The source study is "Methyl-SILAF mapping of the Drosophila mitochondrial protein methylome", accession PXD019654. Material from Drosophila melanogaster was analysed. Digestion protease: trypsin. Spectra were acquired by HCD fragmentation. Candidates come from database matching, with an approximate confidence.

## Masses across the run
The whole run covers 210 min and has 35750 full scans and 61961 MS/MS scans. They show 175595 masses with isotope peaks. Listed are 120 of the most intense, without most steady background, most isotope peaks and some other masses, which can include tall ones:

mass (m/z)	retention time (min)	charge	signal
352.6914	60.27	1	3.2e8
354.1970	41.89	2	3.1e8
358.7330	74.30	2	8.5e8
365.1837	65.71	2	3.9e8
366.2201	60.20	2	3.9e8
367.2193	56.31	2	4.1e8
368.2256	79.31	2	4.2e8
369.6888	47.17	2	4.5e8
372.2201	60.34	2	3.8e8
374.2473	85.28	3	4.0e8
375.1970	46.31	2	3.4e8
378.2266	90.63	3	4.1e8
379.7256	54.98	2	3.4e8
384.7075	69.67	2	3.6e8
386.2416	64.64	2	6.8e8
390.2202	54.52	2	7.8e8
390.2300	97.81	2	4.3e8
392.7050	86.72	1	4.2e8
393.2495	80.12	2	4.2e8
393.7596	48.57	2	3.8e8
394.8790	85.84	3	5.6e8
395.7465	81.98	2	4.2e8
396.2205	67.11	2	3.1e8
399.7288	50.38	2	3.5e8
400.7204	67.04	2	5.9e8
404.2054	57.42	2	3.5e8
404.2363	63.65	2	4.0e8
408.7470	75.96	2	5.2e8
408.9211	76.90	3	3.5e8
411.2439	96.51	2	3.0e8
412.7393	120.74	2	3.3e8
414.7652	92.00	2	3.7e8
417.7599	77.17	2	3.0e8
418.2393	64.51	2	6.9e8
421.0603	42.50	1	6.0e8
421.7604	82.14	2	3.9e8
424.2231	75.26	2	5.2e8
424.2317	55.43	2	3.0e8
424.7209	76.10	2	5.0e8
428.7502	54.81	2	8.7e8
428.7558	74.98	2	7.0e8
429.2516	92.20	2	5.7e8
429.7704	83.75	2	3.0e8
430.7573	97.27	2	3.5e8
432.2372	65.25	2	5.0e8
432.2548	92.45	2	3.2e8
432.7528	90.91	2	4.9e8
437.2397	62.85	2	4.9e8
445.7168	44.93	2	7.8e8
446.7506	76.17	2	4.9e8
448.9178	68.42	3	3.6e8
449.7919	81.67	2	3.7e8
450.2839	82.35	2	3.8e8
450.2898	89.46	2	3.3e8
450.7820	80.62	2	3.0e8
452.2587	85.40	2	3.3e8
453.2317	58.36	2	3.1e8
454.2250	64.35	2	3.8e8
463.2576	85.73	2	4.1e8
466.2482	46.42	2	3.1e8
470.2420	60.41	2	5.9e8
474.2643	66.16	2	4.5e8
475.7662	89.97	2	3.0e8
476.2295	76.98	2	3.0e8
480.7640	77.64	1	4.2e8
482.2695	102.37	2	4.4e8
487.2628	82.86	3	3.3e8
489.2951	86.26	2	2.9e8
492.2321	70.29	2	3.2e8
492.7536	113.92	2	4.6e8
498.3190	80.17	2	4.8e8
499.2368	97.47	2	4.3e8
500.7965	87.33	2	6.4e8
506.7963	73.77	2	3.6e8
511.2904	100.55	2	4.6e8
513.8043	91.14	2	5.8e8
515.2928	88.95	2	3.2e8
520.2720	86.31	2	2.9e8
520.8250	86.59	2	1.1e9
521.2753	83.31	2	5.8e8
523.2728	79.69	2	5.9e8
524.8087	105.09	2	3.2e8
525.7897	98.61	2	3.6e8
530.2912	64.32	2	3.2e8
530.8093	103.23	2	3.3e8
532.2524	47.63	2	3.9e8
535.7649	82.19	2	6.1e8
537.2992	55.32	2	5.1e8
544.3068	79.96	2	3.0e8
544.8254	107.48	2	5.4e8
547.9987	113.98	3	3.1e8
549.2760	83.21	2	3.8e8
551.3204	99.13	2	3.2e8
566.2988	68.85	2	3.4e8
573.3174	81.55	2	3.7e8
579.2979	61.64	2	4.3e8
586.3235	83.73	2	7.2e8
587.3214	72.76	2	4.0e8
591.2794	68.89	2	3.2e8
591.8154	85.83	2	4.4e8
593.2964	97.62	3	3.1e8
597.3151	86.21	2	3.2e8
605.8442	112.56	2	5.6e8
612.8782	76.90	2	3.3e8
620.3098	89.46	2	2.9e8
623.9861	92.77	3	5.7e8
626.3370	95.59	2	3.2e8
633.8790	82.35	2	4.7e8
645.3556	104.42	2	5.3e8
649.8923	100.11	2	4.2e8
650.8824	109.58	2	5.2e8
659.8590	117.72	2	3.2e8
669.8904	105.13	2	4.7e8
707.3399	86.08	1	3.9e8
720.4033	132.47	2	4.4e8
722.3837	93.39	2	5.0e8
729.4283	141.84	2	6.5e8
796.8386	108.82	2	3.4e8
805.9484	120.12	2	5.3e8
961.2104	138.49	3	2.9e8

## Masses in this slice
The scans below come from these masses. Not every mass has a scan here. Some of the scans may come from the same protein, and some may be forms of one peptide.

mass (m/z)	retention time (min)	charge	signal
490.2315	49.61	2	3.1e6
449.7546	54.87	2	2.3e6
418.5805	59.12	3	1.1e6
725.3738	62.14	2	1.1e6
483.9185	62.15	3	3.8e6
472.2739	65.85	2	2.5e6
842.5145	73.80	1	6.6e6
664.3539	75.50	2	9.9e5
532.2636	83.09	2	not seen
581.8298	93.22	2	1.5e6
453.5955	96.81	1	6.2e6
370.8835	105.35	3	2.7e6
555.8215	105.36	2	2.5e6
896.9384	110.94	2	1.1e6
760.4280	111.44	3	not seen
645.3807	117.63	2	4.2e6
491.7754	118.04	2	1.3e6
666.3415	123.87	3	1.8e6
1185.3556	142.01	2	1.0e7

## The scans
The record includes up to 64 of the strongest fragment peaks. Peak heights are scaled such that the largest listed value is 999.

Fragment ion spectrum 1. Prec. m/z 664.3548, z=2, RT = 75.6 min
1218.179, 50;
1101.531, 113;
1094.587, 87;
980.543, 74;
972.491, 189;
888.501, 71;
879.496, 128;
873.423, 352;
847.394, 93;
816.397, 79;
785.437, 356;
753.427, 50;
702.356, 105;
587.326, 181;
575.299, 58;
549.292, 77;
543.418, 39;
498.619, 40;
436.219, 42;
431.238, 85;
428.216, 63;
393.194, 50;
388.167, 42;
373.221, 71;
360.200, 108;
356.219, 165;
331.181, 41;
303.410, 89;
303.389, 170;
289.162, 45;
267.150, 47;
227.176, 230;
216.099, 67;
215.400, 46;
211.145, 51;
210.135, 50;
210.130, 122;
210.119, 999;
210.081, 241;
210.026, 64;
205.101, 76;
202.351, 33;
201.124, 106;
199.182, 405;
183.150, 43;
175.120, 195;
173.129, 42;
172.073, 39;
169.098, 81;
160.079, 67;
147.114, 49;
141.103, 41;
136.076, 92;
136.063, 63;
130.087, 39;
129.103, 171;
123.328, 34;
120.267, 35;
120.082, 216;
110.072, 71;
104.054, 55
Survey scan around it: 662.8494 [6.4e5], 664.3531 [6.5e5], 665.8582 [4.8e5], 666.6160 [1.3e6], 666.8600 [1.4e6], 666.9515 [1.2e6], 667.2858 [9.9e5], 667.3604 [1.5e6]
Fragment ions:
175.120: y1
289.162: y3
360.200: y4
431.238: y5
587.326: y7
702.356: y8
816.397: y9
873.423: y10
972.491: y11
1101.531: y12
227.176: b2
356.219: b3
199.182: a2
Interpretation: LIEVGNN[+0.9840]GVAAGGR
Confidence: very high, 99%
Next best: none found

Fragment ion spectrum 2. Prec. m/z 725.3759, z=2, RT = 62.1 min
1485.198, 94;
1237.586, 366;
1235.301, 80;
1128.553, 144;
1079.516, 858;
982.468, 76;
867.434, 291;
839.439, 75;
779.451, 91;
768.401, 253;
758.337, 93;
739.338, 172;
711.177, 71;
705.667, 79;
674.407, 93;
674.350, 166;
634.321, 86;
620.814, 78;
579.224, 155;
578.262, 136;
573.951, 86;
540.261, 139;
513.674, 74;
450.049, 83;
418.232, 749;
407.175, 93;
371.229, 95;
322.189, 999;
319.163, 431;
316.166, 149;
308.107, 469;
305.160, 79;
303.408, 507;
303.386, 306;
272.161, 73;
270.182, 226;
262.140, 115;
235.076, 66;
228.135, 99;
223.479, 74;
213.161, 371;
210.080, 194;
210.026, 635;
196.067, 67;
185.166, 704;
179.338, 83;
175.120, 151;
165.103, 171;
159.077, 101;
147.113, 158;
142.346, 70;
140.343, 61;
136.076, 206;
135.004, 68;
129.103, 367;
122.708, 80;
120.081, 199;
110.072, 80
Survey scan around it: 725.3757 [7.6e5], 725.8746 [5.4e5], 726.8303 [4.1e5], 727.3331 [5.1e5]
Fragment ions:
175.120: y1
322.189: y2
739.338: y6
867.434: y7
982.468: y8
1079.516: y9
540.261: y9^2
1237.586: y11
213.161: b2
270.182: b3
371.229: b4
1128.553: b11
305.160: y2-NH3
185.166: a2
159.077: internal GT
272.161: internal IGT
120.081: F immonium
Interpretation: VIGTPDKTNSDFR
Confidence: very high, 99%
Next best: none found

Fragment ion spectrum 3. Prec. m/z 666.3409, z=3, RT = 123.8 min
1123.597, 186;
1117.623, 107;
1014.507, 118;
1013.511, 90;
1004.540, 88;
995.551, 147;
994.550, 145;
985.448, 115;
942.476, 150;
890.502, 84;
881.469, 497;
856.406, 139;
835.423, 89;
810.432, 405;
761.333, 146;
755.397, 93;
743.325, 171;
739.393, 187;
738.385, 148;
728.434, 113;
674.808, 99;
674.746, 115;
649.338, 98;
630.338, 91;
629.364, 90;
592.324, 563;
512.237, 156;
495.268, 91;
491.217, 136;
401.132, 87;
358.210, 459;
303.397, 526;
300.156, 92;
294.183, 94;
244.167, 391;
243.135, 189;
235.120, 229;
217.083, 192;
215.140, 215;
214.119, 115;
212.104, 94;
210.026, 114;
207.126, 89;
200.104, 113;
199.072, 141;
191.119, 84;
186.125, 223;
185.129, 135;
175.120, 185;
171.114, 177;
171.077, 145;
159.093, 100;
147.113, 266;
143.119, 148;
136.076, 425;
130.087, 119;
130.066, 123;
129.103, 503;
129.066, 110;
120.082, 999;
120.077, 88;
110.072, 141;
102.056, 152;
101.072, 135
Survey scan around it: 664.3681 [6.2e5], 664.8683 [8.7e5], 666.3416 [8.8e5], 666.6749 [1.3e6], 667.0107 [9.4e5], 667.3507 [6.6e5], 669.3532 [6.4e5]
Fragment ions:
147.113: y1
358.210: y3
495.268: y4
592.324: y5
739.393: y6
810.432: y7
881.469: y8
994.550: y9
1123.597: y10
761.333: b7
129.103: y1-H2O
130.087: y1-NH3
199.072: b2-NH3
401.132: b4-NH3
743.325: b7-H2O
856.406: b8-H2O
985.448: b9-H2O
101.072: a1
185.129: internal LA
207.126: internal PH-CO
212.104: internal PN
215.140: internal TL
217.083: internal SE
235.120: internal PH
243.135: internal LE
102.056: E immonium
110.072: H immonium
120.082: F immonium
995.551: y9 iso1
Interpretation: QSDSETLLELAAFPHPNK
Confidence: very high, 99%
Next best: none found

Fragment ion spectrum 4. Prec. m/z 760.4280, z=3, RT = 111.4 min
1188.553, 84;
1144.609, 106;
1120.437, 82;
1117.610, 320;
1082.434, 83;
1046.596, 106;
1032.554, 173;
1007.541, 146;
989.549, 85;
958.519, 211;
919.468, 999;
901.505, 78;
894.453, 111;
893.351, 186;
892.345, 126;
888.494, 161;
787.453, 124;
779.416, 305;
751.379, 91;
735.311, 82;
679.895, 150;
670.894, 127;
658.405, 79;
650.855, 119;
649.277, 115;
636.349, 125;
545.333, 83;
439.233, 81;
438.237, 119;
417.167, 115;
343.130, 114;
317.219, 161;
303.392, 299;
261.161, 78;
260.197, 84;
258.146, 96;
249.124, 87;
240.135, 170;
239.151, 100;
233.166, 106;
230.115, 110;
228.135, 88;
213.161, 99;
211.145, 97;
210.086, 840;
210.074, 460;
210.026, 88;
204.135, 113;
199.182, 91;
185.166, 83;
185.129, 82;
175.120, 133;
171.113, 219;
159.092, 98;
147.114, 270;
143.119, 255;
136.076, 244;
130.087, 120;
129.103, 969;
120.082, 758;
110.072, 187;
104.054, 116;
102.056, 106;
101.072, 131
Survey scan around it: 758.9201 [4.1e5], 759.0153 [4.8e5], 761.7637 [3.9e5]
Fragment ions:
175.120: y1
636.349: y6
751.379: y7
919.468: y9
1032.554: y10
658.405: b5
787.453: b6
888.494: b7
989.549: b8
1117.610: b9
679.895: b11^2
670.894: b11-H2O^2
240.135: internal GSL-H2O
258.146: internal GSL
101.072: Q immonium
102.056: E immonium
120.082: F immonium
Interpretation: RQILFETTQKIPADGSLFGR picked at isotope +2
Confidence: high, 90%
Next best: none found

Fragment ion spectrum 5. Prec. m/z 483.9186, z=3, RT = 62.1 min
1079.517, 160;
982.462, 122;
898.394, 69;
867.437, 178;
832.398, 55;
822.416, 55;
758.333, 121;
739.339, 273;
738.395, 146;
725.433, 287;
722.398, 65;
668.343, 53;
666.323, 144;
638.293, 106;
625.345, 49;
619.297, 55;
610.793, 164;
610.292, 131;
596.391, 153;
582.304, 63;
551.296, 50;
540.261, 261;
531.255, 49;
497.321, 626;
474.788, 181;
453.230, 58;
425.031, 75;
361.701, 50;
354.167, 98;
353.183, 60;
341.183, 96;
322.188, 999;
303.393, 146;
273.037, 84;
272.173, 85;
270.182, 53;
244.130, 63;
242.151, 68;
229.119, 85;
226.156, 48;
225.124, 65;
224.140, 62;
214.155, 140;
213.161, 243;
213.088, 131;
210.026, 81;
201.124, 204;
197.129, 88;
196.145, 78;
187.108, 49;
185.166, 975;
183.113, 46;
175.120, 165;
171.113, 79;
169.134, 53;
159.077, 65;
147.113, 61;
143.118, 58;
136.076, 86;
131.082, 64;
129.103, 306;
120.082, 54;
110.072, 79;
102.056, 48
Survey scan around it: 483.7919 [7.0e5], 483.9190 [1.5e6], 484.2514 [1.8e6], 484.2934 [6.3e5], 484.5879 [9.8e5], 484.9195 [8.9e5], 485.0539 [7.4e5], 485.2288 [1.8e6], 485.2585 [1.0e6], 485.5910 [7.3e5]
The same neutral mass as scan 2, in a different charge state and at about the same time. The peaks in common include scan 2's b3, y1, y2, y6, y7, y8, y9 and y9^2.
Fragment ions:
175.120: y1
322.188: y2
638.293: y5
739.339: y6
867.437: y7
982.462: y8
1079.517: y9
540.261: y9^2
619.297: y11^2
213.161: b2
270.182: b3
531.255: y9-H2O^2
610.292: y11-H2O^2
185.166: a2
131.082: internal GT-CO
143.118: internal IG-CO
159.077: internal GT
171.113: internal IG
213.088: internal PD
244.130: internal DK
341.183: internal PDK
120.082: F immonium
610.793: y11-H2O^2 iso1
Interpretation: VIGTPDKTNSDFR
Confidence: very high, 99%
Next best: none found

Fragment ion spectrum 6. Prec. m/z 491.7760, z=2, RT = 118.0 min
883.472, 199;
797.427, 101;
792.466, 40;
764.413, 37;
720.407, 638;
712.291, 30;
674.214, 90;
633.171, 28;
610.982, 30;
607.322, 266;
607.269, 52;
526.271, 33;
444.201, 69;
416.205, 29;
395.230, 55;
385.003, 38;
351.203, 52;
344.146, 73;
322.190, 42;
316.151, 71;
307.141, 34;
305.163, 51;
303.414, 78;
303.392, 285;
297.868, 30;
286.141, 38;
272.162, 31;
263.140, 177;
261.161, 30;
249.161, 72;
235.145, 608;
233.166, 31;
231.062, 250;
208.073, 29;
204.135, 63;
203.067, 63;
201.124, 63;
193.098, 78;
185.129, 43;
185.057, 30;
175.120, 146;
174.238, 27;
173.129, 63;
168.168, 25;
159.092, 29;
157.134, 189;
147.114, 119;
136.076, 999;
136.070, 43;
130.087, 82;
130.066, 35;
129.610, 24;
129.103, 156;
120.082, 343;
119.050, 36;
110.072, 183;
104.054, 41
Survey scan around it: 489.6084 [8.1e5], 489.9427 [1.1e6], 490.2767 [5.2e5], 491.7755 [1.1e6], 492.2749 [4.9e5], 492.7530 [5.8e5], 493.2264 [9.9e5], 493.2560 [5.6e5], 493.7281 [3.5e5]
Fragment ions:
175.120: y1
322.190: y2
607.322: y5
720.407: y6
883.472: y7
263.140: b2
305.163: y2-NH3
235.145: a2
233.166: internal LF-CO
261.161: internal LF
286.141: internal LDG
120.082: F immonium
136.076: Y immonium
Interpretation: VYLDGLFR
Confidence: moderate, 75%
Next best: none found

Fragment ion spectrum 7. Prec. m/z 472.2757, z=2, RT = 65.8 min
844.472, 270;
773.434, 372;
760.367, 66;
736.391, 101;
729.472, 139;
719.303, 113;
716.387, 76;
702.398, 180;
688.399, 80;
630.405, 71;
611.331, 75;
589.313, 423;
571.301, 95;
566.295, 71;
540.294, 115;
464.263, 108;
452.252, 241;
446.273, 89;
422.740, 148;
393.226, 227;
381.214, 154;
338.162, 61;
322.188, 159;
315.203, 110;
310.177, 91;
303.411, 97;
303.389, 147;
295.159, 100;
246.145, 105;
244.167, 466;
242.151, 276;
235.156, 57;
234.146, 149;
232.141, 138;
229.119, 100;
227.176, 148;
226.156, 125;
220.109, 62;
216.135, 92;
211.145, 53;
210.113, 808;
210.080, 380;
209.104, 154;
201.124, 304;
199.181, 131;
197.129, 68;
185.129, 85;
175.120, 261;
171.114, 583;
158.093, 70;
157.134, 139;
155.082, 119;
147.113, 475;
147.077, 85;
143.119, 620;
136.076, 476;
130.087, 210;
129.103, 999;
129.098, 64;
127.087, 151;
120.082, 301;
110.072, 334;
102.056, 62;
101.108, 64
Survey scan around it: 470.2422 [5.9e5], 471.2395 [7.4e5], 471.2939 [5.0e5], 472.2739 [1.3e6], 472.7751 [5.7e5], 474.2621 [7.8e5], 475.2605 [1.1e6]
Fragment ions:
147.113: y1
234.146: y2
381.214: y3
452.252: y4
589.313: y5
295.159: y5^2
702.398: y6
773.434: y7
844.472: y8
422.740: y8^2
171.114: b2
242.151: b3
129.103: y1-H2O
130.087: y1-NH3
216.135: y2-H2O
571.301: y5-H2O
143.119: a2
322.188: internal ALH
393.226: internal AALH
101.108: K immonium
110.072: H immonium
120.082: F immonium
Interpretation: VAALHAFSK
Confidence: very high, 99%
Next best: none found

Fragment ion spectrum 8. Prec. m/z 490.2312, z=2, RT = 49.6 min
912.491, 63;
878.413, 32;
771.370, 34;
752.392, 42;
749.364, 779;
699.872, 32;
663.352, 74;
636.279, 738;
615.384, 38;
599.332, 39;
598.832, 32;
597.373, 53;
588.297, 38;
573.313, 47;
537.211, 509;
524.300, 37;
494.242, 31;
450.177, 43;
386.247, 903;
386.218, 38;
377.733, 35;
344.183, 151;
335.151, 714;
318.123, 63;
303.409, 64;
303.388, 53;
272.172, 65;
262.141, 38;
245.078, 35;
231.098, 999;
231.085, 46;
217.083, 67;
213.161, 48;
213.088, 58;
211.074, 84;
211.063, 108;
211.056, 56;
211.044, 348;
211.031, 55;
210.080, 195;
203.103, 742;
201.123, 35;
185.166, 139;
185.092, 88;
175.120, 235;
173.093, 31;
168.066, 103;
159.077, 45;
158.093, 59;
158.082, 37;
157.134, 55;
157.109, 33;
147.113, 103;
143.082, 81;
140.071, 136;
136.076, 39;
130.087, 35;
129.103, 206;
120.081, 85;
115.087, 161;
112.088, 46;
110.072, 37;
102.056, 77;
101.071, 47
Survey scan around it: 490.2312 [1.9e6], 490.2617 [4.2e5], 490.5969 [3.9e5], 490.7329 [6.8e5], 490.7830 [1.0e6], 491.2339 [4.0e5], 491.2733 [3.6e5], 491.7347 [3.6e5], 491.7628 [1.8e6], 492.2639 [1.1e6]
Fragment ions:
175.120: y1
335.151: y2
450.177: y3
537.211: y4
636.279: y5
749.364: y6
878.413: y7
231.098: b2
344.183: b3
157.109: y1-H2O
158.093: y1-NH3
318.123: y2-NH3
213.088: b2-H2O
203.103: a2
185.166: internal IV-CO
213.161: internal IV
102.056: E immonium
112.088: R-NH3 immonium
Interpretation: TEIVSDC[+57.0215]R
Confidence: very high, 99%
Next best: none found

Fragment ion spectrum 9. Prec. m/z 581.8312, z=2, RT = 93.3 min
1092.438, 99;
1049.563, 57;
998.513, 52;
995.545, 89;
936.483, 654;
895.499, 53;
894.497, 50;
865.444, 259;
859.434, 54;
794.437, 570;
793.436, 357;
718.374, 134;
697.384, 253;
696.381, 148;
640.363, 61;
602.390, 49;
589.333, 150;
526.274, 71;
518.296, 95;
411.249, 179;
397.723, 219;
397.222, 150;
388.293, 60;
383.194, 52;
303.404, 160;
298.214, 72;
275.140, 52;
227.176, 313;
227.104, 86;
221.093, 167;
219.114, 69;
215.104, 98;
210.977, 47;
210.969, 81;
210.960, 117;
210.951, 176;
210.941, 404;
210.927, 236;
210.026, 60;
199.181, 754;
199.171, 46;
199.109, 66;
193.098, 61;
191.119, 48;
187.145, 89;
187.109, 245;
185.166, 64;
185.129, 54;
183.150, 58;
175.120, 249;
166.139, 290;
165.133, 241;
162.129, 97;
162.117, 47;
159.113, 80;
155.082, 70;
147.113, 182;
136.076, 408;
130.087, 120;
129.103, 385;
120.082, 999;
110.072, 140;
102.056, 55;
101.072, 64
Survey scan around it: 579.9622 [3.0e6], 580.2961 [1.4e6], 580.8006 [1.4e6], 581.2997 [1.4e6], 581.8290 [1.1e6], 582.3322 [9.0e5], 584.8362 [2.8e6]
Fragment ions:
147.113: y1
518.296: y5
589.333: y6
718.374: y7
865.444: y8
936.483: y9
1049.563: y10
227.176: b2
298.214: b3
129.103: y1-H2O
130.087: y1-NH3
199.181: a2
102.056: E immonium
120.082: F immonium
Interpretation: IIAFEANGSLK
Confidence: very high, 99%
Next best: none found
Probable second peptide in the scan: YGFPGLDHVR/2 at m/z 580.80, with y1 175.120, b2 221.093, y3 411.249, y4 526.274, y6 696.381, y7 793.436

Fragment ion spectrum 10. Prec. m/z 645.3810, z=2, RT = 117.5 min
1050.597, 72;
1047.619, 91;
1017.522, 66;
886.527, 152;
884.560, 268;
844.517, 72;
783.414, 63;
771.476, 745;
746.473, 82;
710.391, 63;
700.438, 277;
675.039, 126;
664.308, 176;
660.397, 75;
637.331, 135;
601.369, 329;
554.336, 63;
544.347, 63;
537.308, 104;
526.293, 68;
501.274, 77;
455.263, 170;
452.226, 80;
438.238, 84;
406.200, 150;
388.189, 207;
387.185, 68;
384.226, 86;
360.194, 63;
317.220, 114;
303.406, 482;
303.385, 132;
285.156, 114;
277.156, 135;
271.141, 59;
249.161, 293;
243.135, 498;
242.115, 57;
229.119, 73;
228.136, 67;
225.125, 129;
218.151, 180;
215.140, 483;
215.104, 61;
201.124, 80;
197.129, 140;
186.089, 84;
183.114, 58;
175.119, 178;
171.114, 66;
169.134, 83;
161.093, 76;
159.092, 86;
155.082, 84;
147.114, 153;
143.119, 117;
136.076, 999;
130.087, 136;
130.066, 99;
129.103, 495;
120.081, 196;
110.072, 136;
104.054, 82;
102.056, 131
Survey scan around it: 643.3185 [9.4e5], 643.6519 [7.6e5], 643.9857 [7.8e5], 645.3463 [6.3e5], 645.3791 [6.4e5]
Fragment ions:
147.114: y1
218.151: y2
317.220: y3
544.347: y5
601.369: y6
700.438: y7
771.476: y8
884.560: y9
1047.619: y10
243.135: b2
406.200: b3
129.103: y1-H2O
130.087: y1-NH3
201.124: y2-NH3
225.125: b2-H2O
388.189: b3-H2O
501.274: b4-H2O
102.056: a1
215.140: a2
143.119: internal AV-CO
171.114: internal AV
228.136: internal NL
249.161: internal LY-CO
271.141: internal VGN
277.156: internal LY
285.156: internal GNL
384.226: internal VGNL
136.076: Y immonium
Interpretation: ELYIAVGNLVAK
Confidence: very high, 99%
Next best: none found

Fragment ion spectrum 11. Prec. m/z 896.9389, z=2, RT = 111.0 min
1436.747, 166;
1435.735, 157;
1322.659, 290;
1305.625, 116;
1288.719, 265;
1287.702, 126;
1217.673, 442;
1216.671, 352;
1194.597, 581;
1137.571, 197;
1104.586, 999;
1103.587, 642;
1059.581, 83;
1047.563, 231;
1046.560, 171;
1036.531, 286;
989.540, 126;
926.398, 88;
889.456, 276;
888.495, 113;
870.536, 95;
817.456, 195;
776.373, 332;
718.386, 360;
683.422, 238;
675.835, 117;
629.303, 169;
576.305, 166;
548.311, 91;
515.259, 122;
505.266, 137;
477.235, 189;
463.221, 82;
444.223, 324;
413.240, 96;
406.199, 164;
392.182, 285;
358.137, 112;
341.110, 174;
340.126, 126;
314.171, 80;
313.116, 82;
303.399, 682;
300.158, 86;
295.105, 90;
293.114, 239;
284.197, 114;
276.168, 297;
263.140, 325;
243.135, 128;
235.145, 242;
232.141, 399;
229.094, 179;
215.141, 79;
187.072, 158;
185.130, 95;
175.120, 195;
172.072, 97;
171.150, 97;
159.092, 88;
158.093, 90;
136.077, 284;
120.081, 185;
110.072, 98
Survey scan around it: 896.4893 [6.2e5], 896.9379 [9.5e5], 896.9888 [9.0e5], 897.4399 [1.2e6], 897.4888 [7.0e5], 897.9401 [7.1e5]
Fragment ions:
175.120: y1
232.141: y2
444.223: y4
515.259: y5
629.303: y6
776.373: y7
889.456: y8
1036.531: y9
1137.571: y10
1194.597: y11
1322.659: y12
1435.735: y13
172.072: b2
229.094: b3
358.137: b4
158.093: y1-NH3
1305.625: y12-NH3
340.126: b4-H2O
341.110: b4-NH3
300.158: internal GEI
120.081: F immonium
1436.747: y13 iso1
Interpretation: GNGEIQGTFIFNAPDGR
Confidence: very high, 99%
Next best: none found
Probable second peptide in the scan: VYELALGGTAVGTGLNTR/2 at m/z 896.49, with b2 263.140, y2 276.168, b3 392.182, b4 505.266, b5 576.305, y7 718.386, y8 817.456, y9 888.495, y10 989.540, y11 1046.560, y12 1103.587, y13 1216.671, y14 1287.702

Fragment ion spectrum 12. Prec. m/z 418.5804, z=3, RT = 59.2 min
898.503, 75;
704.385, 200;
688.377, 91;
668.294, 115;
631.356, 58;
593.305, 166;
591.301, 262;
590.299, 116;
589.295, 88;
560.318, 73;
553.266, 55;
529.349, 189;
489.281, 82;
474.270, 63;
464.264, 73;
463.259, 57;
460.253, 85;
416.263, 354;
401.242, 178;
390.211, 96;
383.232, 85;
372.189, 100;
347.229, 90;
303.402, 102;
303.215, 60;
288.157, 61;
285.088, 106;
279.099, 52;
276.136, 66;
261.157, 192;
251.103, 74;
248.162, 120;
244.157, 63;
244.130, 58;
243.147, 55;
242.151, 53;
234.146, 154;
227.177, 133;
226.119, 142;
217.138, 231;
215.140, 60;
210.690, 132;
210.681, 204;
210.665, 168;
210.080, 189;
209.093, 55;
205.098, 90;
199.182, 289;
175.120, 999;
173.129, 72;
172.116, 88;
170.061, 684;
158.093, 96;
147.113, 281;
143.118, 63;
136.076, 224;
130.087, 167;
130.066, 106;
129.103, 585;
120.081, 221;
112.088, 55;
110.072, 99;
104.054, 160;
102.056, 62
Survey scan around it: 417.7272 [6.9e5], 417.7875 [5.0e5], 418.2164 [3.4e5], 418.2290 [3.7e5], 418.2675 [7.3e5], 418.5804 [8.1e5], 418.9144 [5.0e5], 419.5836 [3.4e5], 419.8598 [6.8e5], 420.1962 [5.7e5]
Fragment ions:
147.113: y1
234.146: y2
347.229: y3
898.503: y8
129.103: y1-H2O
130.087: y1-NH3
215.140: y4-NH3^2
110.072: H immonium
Interpretation: INKHSIDVISK
Confidence: high, 90%
Next best: none found

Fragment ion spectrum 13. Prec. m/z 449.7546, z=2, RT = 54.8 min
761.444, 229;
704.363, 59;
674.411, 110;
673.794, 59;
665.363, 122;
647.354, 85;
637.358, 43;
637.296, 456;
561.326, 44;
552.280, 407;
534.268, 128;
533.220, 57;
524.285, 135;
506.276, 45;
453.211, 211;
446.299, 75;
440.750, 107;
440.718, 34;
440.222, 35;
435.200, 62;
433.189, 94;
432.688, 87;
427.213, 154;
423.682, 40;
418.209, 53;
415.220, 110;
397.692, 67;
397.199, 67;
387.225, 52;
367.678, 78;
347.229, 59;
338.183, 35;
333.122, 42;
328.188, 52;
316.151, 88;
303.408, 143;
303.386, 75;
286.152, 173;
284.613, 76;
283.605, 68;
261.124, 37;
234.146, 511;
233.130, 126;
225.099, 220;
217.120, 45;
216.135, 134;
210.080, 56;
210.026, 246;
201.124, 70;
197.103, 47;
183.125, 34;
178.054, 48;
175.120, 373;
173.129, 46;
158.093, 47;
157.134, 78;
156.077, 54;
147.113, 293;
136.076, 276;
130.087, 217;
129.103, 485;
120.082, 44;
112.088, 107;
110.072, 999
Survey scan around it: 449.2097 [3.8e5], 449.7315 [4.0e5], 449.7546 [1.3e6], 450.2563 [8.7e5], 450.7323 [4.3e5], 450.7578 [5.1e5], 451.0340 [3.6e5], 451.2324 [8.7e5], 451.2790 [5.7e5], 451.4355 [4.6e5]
Compared with scan 12, this peptide measures about 355.22 Da lighter. Shared peaks include scan 12's y1, y2 and y3.
Fragment ions:
147.113: y1
234.146: y2
347.229: y3
446.299: y4
561.326: y5
674.411: y6
761.444: y7
225.099: b2
338.183: b3
453.211: b4
552.280: b5
665.363: b6
129.103: y1-H2O
130.087: y1-NH3
216.135: y2-H2O
217.120: y2-NH3
435.200: b4-H2O
534.268: b5-H2O
647.354: b6-H2O
197.103: a2
524.285: a5
440.750: precursor-H2O^2
173.129: internal SI-CO
201.124: internal SI
316.151: internal SID
328.188: internal IDV
415.220: internal SIDV
110.072: H immonium
Interpretation: HSIDVISK
Confidence: very high, 99%
Next best: none found

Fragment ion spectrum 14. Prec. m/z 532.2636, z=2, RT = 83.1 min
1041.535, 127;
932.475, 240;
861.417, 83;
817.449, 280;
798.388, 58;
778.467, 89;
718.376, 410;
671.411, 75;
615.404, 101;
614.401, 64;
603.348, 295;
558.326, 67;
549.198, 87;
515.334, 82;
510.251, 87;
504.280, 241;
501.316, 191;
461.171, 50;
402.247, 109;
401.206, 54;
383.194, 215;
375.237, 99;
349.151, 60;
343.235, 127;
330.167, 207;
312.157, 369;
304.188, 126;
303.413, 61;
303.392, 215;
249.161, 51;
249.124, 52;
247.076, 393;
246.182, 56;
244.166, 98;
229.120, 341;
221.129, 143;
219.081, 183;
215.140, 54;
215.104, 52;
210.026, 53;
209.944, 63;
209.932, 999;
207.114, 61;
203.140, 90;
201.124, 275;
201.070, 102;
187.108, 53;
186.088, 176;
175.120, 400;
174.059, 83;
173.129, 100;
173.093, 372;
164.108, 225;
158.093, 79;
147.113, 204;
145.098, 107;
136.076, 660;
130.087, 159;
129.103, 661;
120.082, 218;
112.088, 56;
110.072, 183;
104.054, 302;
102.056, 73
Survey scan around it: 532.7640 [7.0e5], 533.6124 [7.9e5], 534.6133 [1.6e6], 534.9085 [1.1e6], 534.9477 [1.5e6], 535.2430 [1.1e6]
Fragment ions:
175.120: y1
375.237: y3
504.280: y4
603.348: y5
718.376: y6
817.449: y7
932.475: y8
247.076: b2
461.171: b4
158.093: y1-NH3
219.081: a2
312.157: internal EIS-H2O
330.167: internal EIS
102.056: E immonium
104.054: M immonium
112.088: R-NH3 immonium
Interpretation: MDVDVEISR
Confidence: high, 90%
Next best: none found

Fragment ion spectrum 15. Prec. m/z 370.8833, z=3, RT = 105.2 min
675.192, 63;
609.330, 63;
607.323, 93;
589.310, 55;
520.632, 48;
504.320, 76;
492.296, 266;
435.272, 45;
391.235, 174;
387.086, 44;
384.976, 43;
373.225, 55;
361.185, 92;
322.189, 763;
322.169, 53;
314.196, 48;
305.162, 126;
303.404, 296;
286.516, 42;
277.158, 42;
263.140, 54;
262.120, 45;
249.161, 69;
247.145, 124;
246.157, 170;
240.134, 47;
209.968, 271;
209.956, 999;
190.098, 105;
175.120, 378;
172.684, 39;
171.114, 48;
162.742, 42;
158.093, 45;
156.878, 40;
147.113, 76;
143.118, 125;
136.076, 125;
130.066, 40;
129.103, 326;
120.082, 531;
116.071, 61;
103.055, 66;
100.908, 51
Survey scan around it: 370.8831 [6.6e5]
Fragment ions:
175.120: y1
322.189: y2
435.272: y3
492.296: y4
607.323: y5
391.235: b3
504.320: b4
158.093: y1-NH3
305.162: y2-NH3
589.310: y5-H2O
373.225: b3-H2O
143.118: internal GL-CO
171.114: internal GL
249.161: internal YL-CO
263.140: internal VY
277.158: internal YL
120.082: F immonium
136.076: Y immonium
Interpretation: KVYLDGLFR
Confidence: very high, 99%
Next best: none found

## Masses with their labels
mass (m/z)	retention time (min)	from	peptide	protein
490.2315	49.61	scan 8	TEIVSDC[+57.0215]R	apolpp
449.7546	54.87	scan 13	HSIDVISK	apolpp
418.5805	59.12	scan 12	INKHSIDVISK	apolpp
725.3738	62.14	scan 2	VIGTPDKTNSDFR	apolpp
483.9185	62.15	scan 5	VIGTPDKTNSDFR	apolpp
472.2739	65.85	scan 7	VAALHAFSK	apolpp
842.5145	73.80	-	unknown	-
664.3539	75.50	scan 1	LIEVGNN[+0.9840]GVAAGGR	apolpp
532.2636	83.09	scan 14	MDVDVEISR	apolpp
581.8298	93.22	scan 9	IIAFEANGSLK	apolpp
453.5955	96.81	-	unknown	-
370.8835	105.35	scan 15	KVYLDGLFR	apolpp
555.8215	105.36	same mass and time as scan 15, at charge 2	KVYLDGLFR	apolpp
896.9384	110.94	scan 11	GNGEIQGTFIFNAPDGR	apolpp
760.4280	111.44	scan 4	RQILFETTQKIPADGSLFGR picked at isotope +2	apolpp
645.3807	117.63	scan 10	ELYIAVGNLVAK	apolpp
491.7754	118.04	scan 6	VYLDGLFR (uncertain)	apolpp, if the peptide is right
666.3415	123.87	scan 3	QSDSETLLELAAFPHPNK	apolpp
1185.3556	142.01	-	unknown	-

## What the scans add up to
- Scans 1, 2, 3, 4, 5, 7, 8, 9, 10, 11, 12, 13, 14 and 15: 13 peptides of Apolipophorins (apolpp, Q9V496). These scans cover residues 333-350, 355-363, 417-428, 500-508, 690-703, 1271-1279, 1308-1318, 1378-1390, 1508-1518, 1523-1539, 2141-2160 and 3315-3322 of its 3351 residues. Scan 6 may belong here too.